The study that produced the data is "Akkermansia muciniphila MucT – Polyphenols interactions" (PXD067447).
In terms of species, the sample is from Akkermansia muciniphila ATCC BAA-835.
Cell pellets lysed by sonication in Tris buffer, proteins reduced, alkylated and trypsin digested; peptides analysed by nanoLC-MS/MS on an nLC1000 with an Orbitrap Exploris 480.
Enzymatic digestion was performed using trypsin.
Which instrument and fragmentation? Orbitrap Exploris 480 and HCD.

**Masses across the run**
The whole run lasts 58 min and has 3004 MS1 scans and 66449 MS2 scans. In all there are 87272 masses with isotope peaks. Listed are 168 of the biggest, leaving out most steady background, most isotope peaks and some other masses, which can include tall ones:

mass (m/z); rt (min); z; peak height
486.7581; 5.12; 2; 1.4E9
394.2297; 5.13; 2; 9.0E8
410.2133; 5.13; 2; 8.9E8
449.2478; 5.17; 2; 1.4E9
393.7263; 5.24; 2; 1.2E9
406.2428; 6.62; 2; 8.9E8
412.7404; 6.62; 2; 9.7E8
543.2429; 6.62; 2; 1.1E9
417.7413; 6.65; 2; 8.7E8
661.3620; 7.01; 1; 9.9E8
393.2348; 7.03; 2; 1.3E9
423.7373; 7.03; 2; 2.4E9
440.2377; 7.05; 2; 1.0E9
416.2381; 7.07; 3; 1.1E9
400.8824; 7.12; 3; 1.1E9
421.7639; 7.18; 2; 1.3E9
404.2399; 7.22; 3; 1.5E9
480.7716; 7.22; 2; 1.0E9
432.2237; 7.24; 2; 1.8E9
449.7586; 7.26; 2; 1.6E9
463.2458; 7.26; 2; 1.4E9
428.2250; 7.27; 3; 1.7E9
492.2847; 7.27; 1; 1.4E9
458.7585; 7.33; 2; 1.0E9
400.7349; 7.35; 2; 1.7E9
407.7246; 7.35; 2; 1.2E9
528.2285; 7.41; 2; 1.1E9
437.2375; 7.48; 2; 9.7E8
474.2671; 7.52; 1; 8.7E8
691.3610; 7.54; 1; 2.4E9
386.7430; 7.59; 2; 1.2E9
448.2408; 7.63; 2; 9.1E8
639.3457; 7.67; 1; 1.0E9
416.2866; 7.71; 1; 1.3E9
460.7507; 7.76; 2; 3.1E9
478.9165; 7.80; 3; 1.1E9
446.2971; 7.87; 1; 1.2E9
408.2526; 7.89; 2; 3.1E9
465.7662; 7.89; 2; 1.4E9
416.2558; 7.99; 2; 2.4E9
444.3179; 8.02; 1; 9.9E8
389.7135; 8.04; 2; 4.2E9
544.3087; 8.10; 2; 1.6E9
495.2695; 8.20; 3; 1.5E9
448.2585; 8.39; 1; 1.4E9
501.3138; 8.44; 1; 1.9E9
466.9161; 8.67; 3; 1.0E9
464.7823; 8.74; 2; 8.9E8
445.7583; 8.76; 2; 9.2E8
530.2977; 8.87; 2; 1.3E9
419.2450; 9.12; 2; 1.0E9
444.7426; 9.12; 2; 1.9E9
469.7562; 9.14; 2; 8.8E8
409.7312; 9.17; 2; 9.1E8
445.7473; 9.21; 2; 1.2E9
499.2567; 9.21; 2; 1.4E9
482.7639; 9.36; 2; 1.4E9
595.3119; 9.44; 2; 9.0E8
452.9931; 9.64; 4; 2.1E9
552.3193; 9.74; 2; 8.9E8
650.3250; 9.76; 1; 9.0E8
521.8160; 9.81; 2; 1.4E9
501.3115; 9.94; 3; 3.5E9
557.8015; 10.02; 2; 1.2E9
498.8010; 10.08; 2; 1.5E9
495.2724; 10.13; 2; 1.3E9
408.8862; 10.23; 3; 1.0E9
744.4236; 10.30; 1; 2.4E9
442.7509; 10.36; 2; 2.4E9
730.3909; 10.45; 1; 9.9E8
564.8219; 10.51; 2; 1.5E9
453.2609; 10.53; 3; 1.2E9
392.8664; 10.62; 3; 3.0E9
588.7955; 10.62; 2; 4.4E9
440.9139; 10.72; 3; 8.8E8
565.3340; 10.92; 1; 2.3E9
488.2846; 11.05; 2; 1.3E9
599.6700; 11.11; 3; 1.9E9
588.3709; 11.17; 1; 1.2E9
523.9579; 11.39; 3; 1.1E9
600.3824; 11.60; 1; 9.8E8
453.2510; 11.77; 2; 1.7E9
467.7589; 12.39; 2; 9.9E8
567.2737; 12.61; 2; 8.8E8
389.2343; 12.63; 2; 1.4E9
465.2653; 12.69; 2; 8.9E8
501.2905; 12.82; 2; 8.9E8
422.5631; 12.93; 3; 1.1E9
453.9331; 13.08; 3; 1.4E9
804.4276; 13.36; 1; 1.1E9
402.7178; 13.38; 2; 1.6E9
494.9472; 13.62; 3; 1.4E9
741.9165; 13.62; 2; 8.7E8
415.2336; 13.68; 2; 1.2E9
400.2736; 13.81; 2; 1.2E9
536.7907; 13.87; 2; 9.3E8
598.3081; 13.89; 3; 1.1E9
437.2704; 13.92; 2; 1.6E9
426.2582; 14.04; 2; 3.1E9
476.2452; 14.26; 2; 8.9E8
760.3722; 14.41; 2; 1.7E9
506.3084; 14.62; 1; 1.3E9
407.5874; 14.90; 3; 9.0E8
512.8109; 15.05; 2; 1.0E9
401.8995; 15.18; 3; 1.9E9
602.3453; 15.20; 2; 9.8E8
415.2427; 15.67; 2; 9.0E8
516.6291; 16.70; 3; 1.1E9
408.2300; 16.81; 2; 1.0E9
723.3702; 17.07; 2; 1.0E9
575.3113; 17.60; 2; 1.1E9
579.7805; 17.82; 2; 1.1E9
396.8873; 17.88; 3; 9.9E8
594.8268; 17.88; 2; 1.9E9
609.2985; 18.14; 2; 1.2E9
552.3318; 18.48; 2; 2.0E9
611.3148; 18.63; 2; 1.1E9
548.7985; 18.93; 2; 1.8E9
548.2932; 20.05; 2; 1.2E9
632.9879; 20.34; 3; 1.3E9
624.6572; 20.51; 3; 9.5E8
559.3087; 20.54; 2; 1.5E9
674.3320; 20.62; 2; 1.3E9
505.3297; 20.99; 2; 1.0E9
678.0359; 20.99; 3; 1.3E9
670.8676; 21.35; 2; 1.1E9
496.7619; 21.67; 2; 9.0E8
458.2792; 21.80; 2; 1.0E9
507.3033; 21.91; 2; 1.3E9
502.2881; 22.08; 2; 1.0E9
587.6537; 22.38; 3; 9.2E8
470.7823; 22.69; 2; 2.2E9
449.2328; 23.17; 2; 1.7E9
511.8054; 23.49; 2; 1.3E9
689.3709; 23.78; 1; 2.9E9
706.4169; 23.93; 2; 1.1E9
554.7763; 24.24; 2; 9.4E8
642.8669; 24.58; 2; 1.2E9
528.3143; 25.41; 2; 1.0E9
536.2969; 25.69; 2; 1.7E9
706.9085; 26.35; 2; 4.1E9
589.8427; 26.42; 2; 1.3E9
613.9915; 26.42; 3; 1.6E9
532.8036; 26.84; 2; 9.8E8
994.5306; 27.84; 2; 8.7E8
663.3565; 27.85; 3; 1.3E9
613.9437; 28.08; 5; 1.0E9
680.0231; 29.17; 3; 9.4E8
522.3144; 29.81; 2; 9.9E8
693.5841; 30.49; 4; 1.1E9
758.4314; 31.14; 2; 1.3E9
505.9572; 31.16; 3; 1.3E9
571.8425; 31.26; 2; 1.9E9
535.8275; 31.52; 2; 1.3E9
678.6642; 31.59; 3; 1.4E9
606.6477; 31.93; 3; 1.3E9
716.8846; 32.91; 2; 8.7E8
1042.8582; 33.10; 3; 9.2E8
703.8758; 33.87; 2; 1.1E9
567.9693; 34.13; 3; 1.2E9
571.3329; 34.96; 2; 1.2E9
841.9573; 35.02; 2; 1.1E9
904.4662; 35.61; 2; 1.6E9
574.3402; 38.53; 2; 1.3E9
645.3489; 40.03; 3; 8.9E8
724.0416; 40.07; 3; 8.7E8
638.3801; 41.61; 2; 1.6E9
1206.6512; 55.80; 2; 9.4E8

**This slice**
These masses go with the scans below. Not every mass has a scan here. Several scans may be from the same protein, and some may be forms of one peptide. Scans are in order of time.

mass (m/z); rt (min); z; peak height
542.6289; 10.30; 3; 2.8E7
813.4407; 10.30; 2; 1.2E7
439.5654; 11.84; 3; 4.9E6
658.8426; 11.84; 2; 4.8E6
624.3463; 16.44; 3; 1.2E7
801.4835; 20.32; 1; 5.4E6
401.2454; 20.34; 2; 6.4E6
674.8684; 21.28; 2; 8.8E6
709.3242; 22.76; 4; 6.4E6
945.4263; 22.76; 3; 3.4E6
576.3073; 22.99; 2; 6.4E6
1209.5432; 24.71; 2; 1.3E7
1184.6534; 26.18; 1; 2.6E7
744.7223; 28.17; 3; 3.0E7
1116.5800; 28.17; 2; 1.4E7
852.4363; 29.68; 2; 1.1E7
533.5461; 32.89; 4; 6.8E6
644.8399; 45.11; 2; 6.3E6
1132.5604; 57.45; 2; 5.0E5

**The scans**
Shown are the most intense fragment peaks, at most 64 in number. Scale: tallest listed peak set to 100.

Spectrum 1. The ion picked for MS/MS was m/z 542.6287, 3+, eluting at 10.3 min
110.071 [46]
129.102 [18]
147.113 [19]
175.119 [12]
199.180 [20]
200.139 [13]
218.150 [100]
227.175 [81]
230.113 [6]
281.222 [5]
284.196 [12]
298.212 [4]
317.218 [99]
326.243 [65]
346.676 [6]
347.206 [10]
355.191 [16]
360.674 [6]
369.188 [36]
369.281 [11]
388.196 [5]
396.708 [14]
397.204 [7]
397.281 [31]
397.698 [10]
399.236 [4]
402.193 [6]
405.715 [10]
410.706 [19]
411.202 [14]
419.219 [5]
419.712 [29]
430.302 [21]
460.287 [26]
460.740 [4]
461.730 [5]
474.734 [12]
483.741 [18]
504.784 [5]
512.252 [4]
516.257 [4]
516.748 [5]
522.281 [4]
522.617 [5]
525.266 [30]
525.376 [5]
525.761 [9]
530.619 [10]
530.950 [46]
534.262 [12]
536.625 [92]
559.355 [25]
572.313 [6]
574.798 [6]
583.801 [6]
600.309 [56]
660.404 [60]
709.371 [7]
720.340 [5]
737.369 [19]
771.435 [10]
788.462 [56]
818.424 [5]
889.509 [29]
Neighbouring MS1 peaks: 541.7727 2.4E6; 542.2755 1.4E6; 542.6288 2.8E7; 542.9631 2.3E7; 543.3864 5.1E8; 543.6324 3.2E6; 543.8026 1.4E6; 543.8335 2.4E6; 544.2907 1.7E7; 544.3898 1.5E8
Peak assignments: y1 +R at 175.119 | y3 +AT at 347.206 | y4 +L at 460.287 | y5 +V at 559.355 | y6 +T at 660.404 | y7 +Q at 788.462 | y8 +T at 889.509 | b3 +RIE at 399.236 | b5 +SN at 600.309 | b6 +H at 737.369 | b6++ at 369.188 | b7++ +T at 419.712 | b8++ +Q at 483.741 | b9++ +T at 534.262 | b10++ +V at 583.801 | y7-NH3 at 771.435 | y9-H2O++ at 504.784 | b6-NH3 at 720.340 | b6-NH3++ at 360.674 | b7-H2O++ at 410.706 | b7-NH3++ at 411.202 | b8-H2O++ at 474.734 | b10-H2O++ at 574.798 | a5 at 572.313 | a6 at 709.371 | precursor-H2O+++ at 536.625 | internal TQ at 230.113 | internal VLA at 284.196 | imm. H at 110.071
Likeliest peptide: RIESNHTQTVLATR
Confidence: 99%
Runners-up: none found
Source protein: non-specific serine/threonine protein kinase (Amuc_1421, B2UKX1)

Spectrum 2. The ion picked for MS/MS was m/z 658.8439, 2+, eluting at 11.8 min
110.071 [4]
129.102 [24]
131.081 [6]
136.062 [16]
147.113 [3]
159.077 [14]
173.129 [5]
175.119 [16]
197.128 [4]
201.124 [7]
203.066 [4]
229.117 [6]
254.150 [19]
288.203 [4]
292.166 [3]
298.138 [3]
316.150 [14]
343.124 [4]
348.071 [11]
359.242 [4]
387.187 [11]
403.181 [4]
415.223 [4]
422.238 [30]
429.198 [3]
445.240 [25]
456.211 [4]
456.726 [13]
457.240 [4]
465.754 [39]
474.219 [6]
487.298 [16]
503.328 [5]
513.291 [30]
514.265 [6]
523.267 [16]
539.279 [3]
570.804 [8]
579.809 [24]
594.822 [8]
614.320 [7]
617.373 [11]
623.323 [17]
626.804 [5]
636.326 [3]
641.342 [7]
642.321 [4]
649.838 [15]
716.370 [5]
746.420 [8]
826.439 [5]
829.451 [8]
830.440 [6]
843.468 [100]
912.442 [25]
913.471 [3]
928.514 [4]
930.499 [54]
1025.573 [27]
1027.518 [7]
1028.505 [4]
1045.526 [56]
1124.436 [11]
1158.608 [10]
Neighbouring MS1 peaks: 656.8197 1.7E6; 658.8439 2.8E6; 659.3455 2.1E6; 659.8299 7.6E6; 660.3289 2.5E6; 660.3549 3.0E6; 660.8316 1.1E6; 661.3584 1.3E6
Peak assignments: y1 +R at 175.119 | y2 +L at 288.203 | y4 +SK at 503.328 | y5 +N at 617.373 | y6 +E at 746.420 | y7 +P at 843.468 | y7++ at 422.238 | y8 +S at 930.499 | y8++ at 465.754 | y9 +D at 1045.526 | y9++ at 523.267 | y10 +L at 1158.608 | y10++ at 579.809 | y11++ +S at 623.323 | b2 +AS at 159.077 | b4 +LD at 387.187 | b5 +S at 474.219 | y7-NH3 at 826.439 | y8-NH3 at 913.471 | y8-NH3++ at 457.240 | y9-H2O at 1027.518 | y9-NH3 at 1028.505 | y9-H2O++ at 514.265 | y10-H2O++ at 570.804 | y11-H2O++ at 614.320 | b3-H2O at 254.150 | b5-H2O at 456.211 | a2 at 131.081 | precursor-H2O++ at 649.838 | internal SL-CO at 173.129 | internal SL at 201.124 | internal DS at 203.066 | internal LD at 229.117 | internal SLD-H2O at 298.138 | internal SLD at 316.150 | internal SLDS at 403.181
Likeliest peptide: ASLDSPENSKLR
Confidence: 99%
Runners-up: none found
Source protein: non-specific serine/threonine protein kinase (Amuc_1421, B2UKX1)

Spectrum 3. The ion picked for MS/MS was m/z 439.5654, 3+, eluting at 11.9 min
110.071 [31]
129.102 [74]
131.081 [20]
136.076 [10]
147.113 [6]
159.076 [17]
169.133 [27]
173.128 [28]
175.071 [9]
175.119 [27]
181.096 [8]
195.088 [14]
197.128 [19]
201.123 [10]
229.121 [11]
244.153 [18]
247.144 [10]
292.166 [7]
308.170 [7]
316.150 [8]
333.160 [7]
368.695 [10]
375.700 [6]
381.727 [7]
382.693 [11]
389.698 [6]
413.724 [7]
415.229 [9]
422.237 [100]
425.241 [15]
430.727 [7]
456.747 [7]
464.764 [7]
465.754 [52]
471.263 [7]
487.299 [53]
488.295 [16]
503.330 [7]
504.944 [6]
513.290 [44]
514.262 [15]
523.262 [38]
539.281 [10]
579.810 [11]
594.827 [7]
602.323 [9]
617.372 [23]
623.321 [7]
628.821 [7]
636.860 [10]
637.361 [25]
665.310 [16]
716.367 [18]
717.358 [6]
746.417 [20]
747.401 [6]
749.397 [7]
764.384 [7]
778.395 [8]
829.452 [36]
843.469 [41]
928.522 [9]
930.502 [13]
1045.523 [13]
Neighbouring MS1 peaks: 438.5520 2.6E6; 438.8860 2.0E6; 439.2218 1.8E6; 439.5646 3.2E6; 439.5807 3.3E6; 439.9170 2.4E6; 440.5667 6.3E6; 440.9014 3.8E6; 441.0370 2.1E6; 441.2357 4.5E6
Same neutral mass as scan 2, at another charge and at about the same time. Recurring here: scan 2's y7, y7++, y8, y8++, y9, y9++, y10++ and y11++.
Peak assignments: y1 +R at 175.119 | y4 +SKL at 503.330 | y5 +N at 617.372 | y6 +E at 746.417 | y7 +P at 843.469 | y7++ at 422.237 | y8 +S at 930.502 | y8++ at 465.754 | y9 +D at 1045.523 | y9++ at 523.262 | y10++ +L at 579.810 | y11++ +S at 623.321 | b2 +AS at 159.076 | y7-NH3++ at 413.724 | y8-H2O++ at 456.747 | y9-H2O++ at 514.262 | a2 at 131.081 | internal SLD at 316.150
Likeliest peptide: ASLDSPENSKLR
Confidence: 99%
Runners-up: none found
Source protein: non-specific serine/threonine protein kinase (Amuc_1421, B2UKX1)
Likely interfering peptide: KYPVLNDPSKR [z=3] - b2 at 292.166 | y4 at 487.299 | y5 at 602.323 | y6 at 716.367 | y7 at 829.452 | y8 at 928.522

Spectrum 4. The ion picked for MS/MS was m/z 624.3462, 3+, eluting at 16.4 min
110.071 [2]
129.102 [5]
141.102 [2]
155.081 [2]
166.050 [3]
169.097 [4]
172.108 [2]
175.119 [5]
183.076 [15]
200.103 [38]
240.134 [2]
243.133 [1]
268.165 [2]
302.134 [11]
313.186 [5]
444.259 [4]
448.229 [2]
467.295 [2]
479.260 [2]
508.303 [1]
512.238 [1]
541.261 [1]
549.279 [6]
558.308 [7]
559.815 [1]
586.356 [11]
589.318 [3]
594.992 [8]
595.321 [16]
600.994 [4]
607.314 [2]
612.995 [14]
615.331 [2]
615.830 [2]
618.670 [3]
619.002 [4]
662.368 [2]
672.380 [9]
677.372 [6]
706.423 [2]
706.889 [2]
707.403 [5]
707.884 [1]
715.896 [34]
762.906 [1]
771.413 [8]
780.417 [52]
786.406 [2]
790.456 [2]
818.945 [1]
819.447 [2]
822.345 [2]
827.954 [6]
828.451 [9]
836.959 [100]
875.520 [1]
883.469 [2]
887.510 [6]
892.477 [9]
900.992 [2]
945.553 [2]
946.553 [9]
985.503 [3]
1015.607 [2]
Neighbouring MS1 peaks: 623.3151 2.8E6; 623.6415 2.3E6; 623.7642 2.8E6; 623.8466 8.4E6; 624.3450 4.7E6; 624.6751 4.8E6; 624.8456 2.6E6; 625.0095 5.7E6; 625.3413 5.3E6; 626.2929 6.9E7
Peak assignments: no ion series assigned
Likeliest peptide: none found

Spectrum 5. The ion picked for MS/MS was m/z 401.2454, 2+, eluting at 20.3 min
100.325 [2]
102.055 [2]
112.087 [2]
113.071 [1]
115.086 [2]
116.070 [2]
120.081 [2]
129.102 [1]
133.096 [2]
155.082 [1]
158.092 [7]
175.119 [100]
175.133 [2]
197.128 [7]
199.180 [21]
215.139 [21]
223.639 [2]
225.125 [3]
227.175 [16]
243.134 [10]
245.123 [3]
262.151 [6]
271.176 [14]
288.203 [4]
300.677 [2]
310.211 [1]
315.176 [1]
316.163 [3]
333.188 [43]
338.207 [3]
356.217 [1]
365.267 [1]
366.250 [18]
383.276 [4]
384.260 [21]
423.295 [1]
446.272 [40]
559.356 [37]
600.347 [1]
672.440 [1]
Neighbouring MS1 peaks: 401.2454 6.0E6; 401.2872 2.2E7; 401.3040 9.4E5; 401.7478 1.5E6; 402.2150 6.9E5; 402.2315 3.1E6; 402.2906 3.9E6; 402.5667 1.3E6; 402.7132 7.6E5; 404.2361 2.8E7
Peak assignments: y1 +R at 175.119 | y2 +S at 262.151 | y3 +A at 333.188 | y4 +I at 446.272 | y4++ at 223.639 | y5 +L at 559.356 | y6 +L at 672.440 | b2 +EL at 243.134 | b3 +L at 356.217 | y1-NH3 at 158.092 | y2-NH3 at 245.123 | y3-H2O at 315.176 | y3-NH3 at 316.163 | y5-H2O++ at 271.176 | b2-H2O at 225.125 | b3-H2O at 338.207 | a1 at 102.055 | a2 at 215.139 | internal LL-CO at 199.180 | internal LL at 227.175 | imm. R-NH3 at 112.087
Likeliest peptide: ELLIASR
Confidence: 99%
Runners-up: none found
Source protein: non-specific serine/threonine protein kinase (Amuc_1421, B2UKX1)

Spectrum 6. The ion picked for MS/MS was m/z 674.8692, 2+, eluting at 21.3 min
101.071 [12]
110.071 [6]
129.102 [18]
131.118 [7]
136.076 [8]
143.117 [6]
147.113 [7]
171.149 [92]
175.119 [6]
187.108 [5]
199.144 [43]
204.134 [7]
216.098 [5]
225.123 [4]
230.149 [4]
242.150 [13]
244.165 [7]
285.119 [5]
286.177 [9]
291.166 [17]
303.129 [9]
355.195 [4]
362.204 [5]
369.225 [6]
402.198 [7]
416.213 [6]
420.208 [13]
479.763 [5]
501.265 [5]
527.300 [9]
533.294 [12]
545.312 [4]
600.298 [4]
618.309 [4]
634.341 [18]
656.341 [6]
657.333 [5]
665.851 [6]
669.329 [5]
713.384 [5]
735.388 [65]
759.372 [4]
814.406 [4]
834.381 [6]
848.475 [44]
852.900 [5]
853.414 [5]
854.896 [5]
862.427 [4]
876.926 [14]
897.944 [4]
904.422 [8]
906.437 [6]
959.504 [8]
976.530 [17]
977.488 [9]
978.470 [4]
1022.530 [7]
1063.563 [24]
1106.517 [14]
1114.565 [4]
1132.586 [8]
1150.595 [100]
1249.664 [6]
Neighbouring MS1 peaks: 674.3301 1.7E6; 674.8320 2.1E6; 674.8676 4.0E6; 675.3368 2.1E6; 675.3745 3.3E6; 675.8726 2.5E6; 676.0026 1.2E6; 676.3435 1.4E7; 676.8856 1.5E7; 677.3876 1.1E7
Peak assignments: y1 +K at 147.113 | y2 +G at 204.134 | y3 +S at 291.166 | y4 +E at 420.208 | y5 +L at 533.294 | y6 +T at 634.341 | y7 +T at 735.388 | y8 +I at 848.475 | y9 +Q at 976.530 | y10 +S at 1063.563 | y11 +S at 1150.595 | y12 +V at 1249.664 | b2 +VV at 199.144 | b3 +S at 286.177 | b5 +SQ at 501.265 | y1-H2O at 129.102 | y2-NH3 at 187.108 | y4-H2O at 402.198 | y9-NH3 at 959.504 | y9-H2O++ at 479.763 | y11-H2O at 1132.586 | b4-H2O at 355.195 | a2 at 171.149 | internal SQ at 216.098 | internal QI at 242.150 | internal SSQ-H2O at 285.119 | internal SSQ at 303.129 | internal SSQI at 416.213 | imm. Q at 101.071
Likeliest peptide: VVSSQITTLESGK
Confidence: 99%
Runners-up: none found
Source protein: non-specific serine/threonine protein kinase (Amuc_1421, B2UKX1)

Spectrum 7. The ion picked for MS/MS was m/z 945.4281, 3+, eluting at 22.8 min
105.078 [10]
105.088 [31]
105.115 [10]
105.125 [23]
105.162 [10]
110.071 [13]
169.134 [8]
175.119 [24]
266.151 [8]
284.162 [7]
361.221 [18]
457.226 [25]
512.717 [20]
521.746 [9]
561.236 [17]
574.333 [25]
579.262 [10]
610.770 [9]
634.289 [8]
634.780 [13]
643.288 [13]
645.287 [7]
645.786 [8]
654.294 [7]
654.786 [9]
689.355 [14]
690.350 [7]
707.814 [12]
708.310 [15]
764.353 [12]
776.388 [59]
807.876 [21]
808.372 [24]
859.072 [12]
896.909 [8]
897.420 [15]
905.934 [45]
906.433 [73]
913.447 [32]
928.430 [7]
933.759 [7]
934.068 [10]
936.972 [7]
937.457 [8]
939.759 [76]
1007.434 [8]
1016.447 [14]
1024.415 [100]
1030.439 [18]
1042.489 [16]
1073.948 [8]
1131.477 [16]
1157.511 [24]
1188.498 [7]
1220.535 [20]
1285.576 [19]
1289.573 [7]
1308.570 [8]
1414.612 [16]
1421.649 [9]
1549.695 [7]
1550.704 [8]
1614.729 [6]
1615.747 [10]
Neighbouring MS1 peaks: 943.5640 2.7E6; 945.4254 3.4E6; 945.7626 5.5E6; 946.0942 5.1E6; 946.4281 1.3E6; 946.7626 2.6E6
Peak assignments: y1 +R at 175.119 | y3 +SV at 361.221 | y5 +NV at 574.333 | y6 +D at 689.355 | y7 +S at 776.388 | y8 +H at 913.447 | y8++ at 457.226 | y9 +E at 1042.489 | y9++ at 521.746 | y10 +D at 1157.511 | y10++ at 579.262 | y11 +Q at 1285.576 | y11++ at 643.288 | y12 +E at 1414.612 | y12++ at 707.814 | y13++ +L at 764.353 | y14 +S at 1614.729 | y14++ at 807.876 | y16++ +PV at 905.934 | b5 at 561.236 | b6 +F at 708.310 | b9 +NSD at 1024.415 | b9++ at 512.717 | b11 +PV at 1220.535 | b11++ at 610.770 | b12++ +S at 654.294 | b14 +LE at 1549.695 | b16++ +QD at 896.909 | y11-H2O++ at 634.289 | y11-NH3++ at 634.780 | y16-NH3++ at 897.420 | b12-H2O at 1289.573 | b12-H2O++ at 645.287 | b12-NH3++ at 645.786 | precursor-NH3+++ at 939.759 | internal PVS-H2O at 266.151 | internal PVS at 284.162 | imm. H at 110.071 | y14++ iso1 at 808.372 | y16++ iso1 at 906.433 | b14 iso1 at 1550.704
Likeliest peptide: MERSGFNSDPVSLEQDEHSDNVSVR
Confidence: 99%
Runners-up: none found
Source protein: non-specific serine/threonine protein kinase (Amuc_1421, B2UKX1)

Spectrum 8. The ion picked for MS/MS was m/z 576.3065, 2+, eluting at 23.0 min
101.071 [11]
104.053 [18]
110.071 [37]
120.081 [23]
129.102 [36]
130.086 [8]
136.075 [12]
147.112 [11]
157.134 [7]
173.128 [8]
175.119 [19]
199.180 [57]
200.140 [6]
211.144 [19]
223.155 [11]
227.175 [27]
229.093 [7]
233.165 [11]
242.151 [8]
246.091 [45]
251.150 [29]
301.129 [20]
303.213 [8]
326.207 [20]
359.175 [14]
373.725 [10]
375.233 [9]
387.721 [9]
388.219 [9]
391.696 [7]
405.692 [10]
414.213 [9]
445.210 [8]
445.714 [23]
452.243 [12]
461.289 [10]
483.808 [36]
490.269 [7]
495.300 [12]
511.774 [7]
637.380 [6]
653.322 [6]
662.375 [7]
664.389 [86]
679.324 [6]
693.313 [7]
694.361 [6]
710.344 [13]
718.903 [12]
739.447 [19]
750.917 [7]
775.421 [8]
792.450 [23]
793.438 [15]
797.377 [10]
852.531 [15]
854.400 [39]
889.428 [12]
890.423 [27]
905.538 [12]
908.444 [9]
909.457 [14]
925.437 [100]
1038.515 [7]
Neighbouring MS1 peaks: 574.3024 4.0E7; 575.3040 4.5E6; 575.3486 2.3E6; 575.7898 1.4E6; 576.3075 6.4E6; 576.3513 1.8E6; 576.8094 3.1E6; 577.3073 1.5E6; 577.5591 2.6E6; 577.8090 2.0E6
Peak assignments: y1 +R at 175.119 | y3 +LS at 375.233 | y5 +YD at 653.322 | y6 +G at 710.344 | y7 +S at 797.377 | y8 +G at 854.400 | y9 +A at 925.437 | y10 +L at 1038.515 | b2 +LL at 227.175 | y6-NH3 at 693.313 | a2 at 199.180 | internal LAG at 242.151 | imm. Y at 136.075
Likeliest peptide: LLAGSGYDLSR
Confidence: 99%
Runners-up: none found
Source protein: non-specific serine/threonine protein kinase (Amuc_1421, B2UKX1)

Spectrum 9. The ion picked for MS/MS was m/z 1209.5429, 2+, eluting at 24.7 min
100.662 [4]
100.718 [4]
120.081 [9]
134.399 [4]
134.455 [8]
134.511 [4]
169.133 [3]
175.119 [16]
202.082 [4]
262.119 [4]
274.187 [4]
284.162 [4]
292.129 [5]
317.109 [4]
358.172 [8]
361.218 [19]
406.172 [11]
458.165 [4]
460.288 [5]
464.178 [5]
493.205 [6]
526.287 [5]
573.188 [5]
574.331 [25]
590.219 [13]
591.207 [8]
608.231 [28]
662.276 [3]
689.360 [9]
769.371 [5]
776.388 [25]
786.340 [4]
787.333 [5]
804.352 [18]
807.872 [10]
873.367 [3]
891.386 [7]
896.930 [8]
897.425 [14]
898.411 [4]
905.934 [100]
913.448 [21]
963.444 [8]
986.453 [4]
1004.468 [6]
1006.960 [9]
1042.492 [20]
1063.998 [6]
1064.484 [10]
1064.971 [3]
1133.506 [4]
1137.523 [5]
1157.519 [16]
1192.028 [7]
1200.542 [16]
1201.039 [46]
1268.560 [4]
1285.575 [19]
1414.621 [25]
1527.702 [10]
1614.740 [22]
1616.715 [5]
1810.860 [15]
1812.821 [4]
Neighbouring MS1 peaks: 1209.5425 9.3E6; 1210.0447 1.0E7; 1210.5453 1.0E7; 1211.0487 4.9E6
Against scan 7, this peptide measures about 416.19 Da lighter. The peaks in common include that scan's y8, y9, y10, y11, y12, y14, y14++ and y16++. Moved by the same mass: scan 7's b9 to 608.231 (b6 here), b11 to 804.352 (b8 here), b14 to 1133.506 (b11 here).
Peak assignments: y1 +R at 175.119 | y2 +V at 274.187 | y3 +S at 361.218 | y4 +V at 460.288 | y5 +N at 574.331 | y6 +D at 689.360 | y7 +S at 776.388 | y8 +H at 913.448 | y9 +E at 1042.492 | y10 +D at 1157.519 | y11 +Q at 1285.575 | y12 +E at 1414.621 | y13 +L at 1527.702 | y14 +S at 1614.740 | y14++ at 807.872 | y16 +PV at 1810.860 | y16++ at 905.934 | y17++ +D at 963.444 | y18++ +S at 1006.960 | y20++ +FN at 1137.523 | b3 +SGF at 292.129 | b4 +N at 406.172 | b5 +S at 493.205 | b6 +D at 608.231 | b8 +PV at 804.352 | b9 +S at 891.386 | b10 +L at 1004.468 | b11 +E at 1133.506 | y11-NH3 at 1268.560 | y16-H2O++ at 896.930 | y16-NH3++ at 897.425 | b6-H2O at 590.219 | b6-NH3 at 591.207 | b8-H2O at 786.340 | b9-H2O at 873.367 | b10-H2O at 986.453 | precursor-H2O++ at 1200.542 | precursor-NH3++ at 1201.039 | internal NS at 202.082 | internal FN at 262.119 | internal PVS at 284.162 | internal NSD at 317.109 | internal FNSD at 464.178 | internal PVSLE at 526.287 | imm. F at 120.081
Likeliest peptide: SGFNSDPVSLEQDEHSDNVSVR
Confidence: 99%
Runners-up: none found
Source protein: non-specific serine/threonine protein kinase (Amuc_1421, B2UKX1)

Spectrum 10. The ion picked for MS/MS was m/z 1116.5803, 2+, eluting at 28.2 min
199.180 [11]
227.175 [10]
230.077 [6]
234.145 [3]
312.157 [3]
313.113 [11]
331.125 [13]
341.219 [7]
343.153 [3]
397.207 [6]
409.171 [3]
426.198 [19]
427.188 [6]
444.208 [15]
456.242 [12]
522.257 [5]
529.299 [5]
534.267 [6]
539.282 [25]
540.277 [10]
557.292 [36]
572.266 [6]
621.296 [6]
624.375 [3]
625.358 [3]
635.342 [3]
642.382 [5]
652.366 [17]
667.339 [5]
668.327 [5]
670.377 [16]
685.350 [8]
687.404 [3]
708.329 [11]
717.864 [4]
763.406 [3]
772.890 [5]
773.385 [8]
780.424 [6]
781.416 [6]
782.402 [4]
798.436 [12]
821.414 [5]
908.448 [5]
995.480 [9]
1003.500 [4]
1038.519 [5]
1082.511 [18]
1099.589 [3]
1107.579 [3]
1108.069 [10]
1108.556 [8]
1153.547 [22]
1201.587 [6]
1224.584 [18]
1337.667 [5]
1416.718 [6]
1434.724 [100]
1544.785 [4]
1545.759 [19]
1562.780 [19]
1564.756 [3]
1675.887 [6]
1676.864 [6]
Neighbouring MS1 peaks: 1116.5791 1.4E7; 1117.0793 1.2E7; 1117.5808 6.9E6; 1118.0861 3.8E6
Peak assignments: y2 +SK at 234.145 | y3 +Y at 397.207 | y4 +H at 534.267 | y5 +S at 621.296 | y6 +S at 708.329 | y7 +L at 821.414 | y8 +S at 908.448 | y9 +S at 995.480 | y10 +S at 1082.511 | y11 +A at 1153.547 | y12 +A at 1224.584 | y13 +L at 1337.667 | y14 +P at 1434.724 | y14++ at 717.864 | y15 +Q at 1562.780 | y19++ at 1003.500 | b2 +LI at 227.175 | b3 +N at 341.219 | b4 +D at 456.242 | b5 +T at 557.292 | b6 +I at 670.377 | b7 +Q at 798.436 | y14-H2O at 1416.718 | y15-NH3 at 1545.759 | y15-H2O++ at 772.890 | y15-NH3++ at 773.385 | b5-H2O at 539.282 | b6-H2O at 652.366 | b7-H2O at 780.424 | b7-NH3 at 781.416 | a2 at 199.180 | a5 at 529.299 | a6 at 642.382 | precursor-H2O++ at 1107.579 | precursor-NH3++ at 1108.069 | internal ND at 230.077 | internal NDT-H2O at 313.113 | internal NDT at 331.125 | internal INDT at 444.208
Likeliest peptide: LINDTIQPLAASSSLSSHYSK
Confidence: 99%
Runners-up: none found
Source protein: non-specific serine/threonine protein kinase (Amuc_1421, B2UKX1)

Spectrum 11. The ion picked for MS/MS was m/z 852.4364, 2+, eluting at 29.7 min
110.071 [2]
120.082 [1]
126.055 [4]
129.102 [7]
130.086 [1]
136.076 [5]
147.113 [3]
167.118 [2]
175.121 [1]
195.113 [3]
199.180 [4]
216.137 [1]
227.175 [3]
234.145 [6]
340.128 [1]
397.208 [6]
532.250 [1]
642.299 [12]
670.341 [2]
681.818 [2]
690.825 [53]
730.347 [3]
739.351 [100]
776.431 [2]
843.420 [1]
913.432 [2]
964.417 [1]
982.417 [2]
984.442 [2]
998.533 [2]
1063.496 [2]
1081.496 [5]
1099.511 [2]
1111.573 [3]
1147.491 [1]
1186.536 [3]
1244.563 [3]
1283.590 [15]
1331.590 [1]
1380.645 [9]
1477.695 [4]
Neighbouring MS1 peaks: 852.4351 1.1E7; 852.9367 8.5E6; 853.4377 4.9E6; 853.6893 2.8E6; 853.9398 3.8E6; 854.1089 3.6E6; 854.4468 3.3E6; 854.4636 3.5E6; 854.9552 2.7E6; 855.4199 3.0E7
Peak assignments: y1 +K at 147.113 | y2 +S at 234.145 | y3 +Y at 397.208 | y6 +SSV at 670.341 | y8 +NE at 913.432 | y9 +W at 1099.511 | y10 +S at 1186.536 | y11 +P at 1283.590 | y11++ at 642.299 | y12 +P at 1380.645 | y12++ at 690.825 | y13 +P at 1477.695 | y13++ at 739.351 | b2 +LL at 227.175 | y1-H2O at 129.102 | y1-NH3 at 130.086 | y2-H2O at 216.137 | y9-H2O at 1081.496 | y12-H2O++ at 681.818 | y13-H2O++ at 730.347 | a2 at 199.180 | internal PP-CO at 167.118 | internal PP at 195.113 | imm. Y at 136.076
Likeliest peptide: LLPPPSWNESSVYSK
Confidence: 99%
Runners-up: none found
Source protein: non-specific serine/threonine protein kinase (Amuc_1421, B2UKX1)

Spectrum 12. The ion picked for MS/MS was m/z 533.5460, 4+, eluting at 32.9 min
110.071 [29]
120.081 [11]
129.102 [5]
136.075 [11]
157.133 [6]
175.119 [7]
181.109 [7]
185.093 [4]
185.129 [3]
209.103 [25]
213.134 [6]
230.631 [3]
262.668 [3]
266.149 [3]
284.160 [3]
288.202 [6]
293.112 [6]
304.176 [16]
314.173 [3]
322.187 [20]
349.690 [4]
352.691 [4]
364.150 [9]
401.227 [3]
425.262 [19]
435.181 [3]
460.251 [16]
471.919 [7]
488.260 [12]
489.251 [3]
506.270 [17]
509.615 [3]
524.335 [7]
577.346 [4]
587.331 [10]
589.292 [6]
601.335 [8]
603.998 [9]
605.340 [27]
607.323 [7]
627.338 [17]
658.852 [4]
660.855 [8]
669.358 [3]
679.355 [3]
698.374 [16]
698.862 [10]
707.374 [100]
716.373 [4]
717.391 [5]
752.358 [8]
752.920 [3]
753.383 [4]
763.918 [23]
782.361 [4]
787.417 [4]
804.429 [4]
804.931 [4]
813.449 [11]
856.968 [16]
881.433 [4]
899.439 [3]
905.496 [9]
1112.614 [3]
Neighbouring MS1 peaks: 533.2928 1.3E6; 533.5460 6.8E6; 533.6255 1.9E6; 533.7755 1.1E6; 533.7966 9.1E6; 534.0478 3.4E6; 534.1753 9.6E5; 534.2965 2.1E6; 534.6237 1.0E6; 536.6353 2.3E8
Peak assignments: y1 +R at 175.119 | y2 +L at 288.202 | y3 +H at 425.262 | y3++ at 213.134 | y4 +V at 524.335 | y4++ at 262.668 | y5 +C at 627.338 | y5++ at 314.173 | y6 +A at 698.374 | y6++ at 349.690 | y10++ at 601.335 | y10+++ at 401.227 | y11++ +D at 658.852 | y12++ +P at 707.374 | y12+++ at 471.919 | y13++ +L at 763.918 | y13+++ at 509.615 | y14++ +V at 813.449 | y15++ +S at 856.968 | y16++ +P at 905.496 | y16+++ at 603.998 | b2 +HA at 209.103 | b3 +L at 322.187 | b5 +PS at 506.270 | b6 +V at 605.340 | b12++ at 660.855 | b13++ +L at 717.391 | b14++ +A at 752.920 | b15++ +C at 804.429 | y12-NH3++ at 698.862 | y14-NH3++ at 804.931 | b3-H2O at 304.176 | b5-H2O at 488.260 | b6-H2O at 587.331 | a2 at 181.109 | a6 at 577.346 | internal AL-CO at 157.133 | internal PS at 185.093 | internal AL at 185.129 | internal PSV-H2O at 266.149 | internal PSV at 284.160 | internal PDRFSL at 716.373 | imm. H at 110.071 | imm. F at 120.081
Likeliest peptide: HALPSVLPDRFSLACVHLR
Confidence: 99%
Runners-up: none found
Source protein: non-specific serine/threonine protein kinase (Amuc_1421, B2UKX1)

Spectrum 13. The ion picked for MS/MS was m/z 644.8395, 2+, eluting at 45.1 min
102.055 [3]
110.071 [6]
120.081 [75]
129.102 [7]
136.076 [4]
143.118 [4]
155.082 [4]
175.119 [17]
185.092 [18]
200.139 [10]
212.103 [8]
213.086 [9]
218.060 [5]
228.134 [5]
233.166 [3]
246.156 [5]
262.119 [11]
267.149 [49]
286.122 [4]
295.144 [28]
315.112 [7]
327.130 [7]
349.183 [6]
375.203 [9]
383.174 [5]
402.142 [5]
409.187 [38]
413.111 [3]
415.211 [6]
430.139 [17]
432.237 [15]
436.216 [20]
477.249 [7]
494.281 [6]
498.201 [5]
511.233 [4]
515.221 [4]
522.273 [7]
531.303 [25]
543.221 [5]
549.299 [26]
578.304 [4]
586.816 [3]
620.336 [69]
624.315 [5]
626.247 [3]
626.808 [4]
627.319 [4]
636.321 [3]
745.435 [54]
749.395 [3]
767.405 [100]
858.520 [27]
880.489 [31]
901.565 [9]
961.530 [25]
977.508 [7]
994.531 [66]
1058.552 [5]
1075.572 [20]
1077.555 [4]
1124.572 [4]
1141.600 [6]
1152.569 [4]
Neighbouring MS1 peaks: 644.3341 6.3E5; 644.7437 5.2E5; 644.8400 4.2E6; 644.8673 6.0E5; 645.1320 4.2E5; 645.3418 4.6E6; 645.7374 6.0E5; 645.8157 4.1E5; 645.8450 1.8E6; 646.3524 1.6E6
Peak assignments: y1 +R at 175.119 | y3 +SS at 349.183 | y4 +S at 436.216 | y5 +L at 549.299 | y6 +A at 620.336 | y7 +F at 767.405 | y8 +L at 880.489 | y9 +N at 994.531 | y10 +F at 1141.600 | b2 +FF at 295.144 | b3 +N at 409.187 | b4 +L at 522.273 | y7-H2O at 749.395 | y7-H2O++ at 375.203 | y8-NH3++ at 432.237 | y9-NH3 at 977.508 | y10-NH3 at 1124.572 | a2 at 267.149 | precursor-NH3++ at 636.321 | internal NL-CO at 200.139 | internal NL at 228.134 | internal FN at 262.119 | imm. F at 120.081
Likeliest peptide: FFNLFALSSSR
Confidence: 99%
Runners-up: none found
Source protein: non-specific serine/threonine protein kinase (Amuc_1421, B2UKX1)

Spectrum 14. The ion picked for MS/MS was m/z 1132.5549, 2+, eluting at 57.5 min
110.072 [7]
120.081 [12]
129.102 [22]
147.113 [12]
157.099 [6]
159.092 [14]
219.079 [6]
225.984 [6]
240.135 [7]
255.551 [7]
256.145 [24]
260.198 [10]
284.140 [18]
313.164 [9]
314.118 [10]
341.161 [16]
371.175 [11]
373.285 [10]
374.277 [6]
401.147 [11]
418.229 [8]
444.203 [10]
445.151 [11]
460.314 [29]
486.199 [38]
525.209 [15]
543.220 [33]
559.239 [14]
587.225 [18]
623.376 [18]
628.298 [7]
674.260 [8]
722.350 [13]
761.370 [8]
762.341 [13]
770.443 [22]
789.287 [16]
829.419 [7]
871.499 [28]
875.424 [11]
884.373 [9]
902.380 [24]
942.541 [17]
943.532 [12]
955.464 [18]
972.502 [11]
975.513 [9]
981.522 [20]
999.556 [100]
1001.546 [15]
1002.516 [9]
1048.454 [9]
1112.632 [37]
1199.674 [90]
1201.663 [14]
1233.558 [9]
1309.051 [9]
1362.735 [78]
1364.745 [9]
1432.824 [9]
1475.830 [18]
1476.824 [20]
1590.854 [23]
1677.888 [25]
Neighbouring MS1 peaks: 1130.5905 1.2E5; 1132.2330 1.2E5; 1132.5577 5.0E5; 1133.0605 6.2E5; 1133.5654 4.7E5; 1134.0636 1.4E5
Peak assignments: y1 +K at 147.113 | y2 +L at 260.198 | y3 +L at 373.285 | y4 +S at 460.314 | y5 +Y at 623.376 | y6 +F at 770.443 | y7 +T at 871.499 | y8 +A at 942.541 | y9 +G at 999.556 | y10 +L at 1112.632 | y11 +S at 1199.674 | y12 +Y at 1362.735 | y13 +L at 1475.830 | y14 +D at 1590.854 | y15 +S at 1677.888 | b4 at 401.147 | b5 +W at 587.225 | b6 +S at 674.260 | b7 +D at 789.287 | b8 +L at 902.380 | y1-H2O at 129.102 | y9-H2O at 981.522 | y17-NH3++ at 972.502 | b8-H2O at 884.373 | a2 at 219.079 | a5 at 559.239 | internal PW-CO at 256.145 | internal PW at 284.140 | internal GPW at 341.161 | internal PWS at 371.175 | internal PWSD at 486.199 | imm. F at 120.081 | imm. W at 159.092 | y13 iso1 at 1476.824
Likeliest peptide: DMGPWSDLYSLGATFYSLLK
Confidence: 99%
Runners-up: none found
Source protein: non-specific serine/threonine protein kinase (Amuc_1421, B2UKX1)

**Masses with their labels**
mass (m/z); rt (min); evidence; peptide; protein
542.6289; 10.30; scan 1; RIESNHTQTVLATR; non-specific serine/threonine protein kinase (B2UKX1)
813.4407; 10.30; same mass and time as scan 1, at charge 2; RIESNHTQTVLATR; non-specific serine/threonine protein kinase (B2UKX1)
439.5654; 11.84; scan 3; ASLDSPENSKLR; non-specific serine/threonine protein kinase (B2UKX1)
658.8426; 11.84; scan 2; ASLDSPENSKLR; non-specific serine/threonine protein kinase (B2UKX1)
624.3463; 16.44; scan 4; unknown; -
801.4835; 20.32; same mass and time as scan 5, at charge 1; ELLIASR; non-specific serine/threonine protein kinase (B2UKX1)
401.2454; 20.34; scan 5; ELLIASR; non-specific serine/threonine protein kinase (B2UKX1)
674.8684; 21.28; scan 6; VVSSQITTLESGK; non-specific serine/threonine protein kinase (B2UKX1)
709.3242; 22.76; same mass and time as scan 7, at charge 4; MERSGFNSDPVSLEQDEHSDNVSVR; non-specific serine/threonine protein kinase (B2UKX1)
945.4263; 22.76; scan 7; MERSGFNSDPVSLEQDEHSDNVSVR; non-specific serine/threonine protein kinase (B2UKX1)
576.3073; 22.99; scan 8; LLAGSGYDLSR; non-specific serine/threonine protein kinase (B2UKX1)
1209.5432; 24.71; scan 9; SGFNSDPVSLEQDEHSDNVSVR; non-specific serine/threonine protein kinase (B2UKX1)
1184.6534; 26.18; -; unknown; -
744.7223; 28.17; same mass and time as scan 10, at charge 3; LINDTIQPLAASSSLSSHYSK; non-specific serine/threonine protein kinase (B2UKX1)
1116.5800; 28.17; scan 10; LINDTIQPLAASSSLSSHYSK; non-specific serine/threonine protein kinase (B2UKX1)
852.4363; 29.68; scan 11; LLPPPSWNESSVYSK; non-specific serine/threonine protein kinase (B2UKX1)
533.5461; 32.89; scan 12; HALPSVLPDRFSLACVHLR; non-specific serine/threonine protein kinase (B2UKX1)
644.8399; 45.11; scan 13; FFNLFALSSSR; non-specific serine/threonine protein kinase (B2UKX1)
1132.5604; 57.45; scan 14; DMGPWSDLYSLGATFYSLLK; non-specific serine/threonine protein kinase (B2UKX1)

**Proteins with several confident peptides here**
- Scans 1, 2, 3, 5, 6, 7, 8, 9, 10, 11, 12, 13 and 14: 12 peptides of non-specific serine/threonine protein kinase (Amuc_1421, B2UKX1). These scans cover residues 1-25, 30-44, 225-238, 251-270, 281-301, 353-363, 452-470, 543-555, 574-592 and 731-741 of its 871 residues.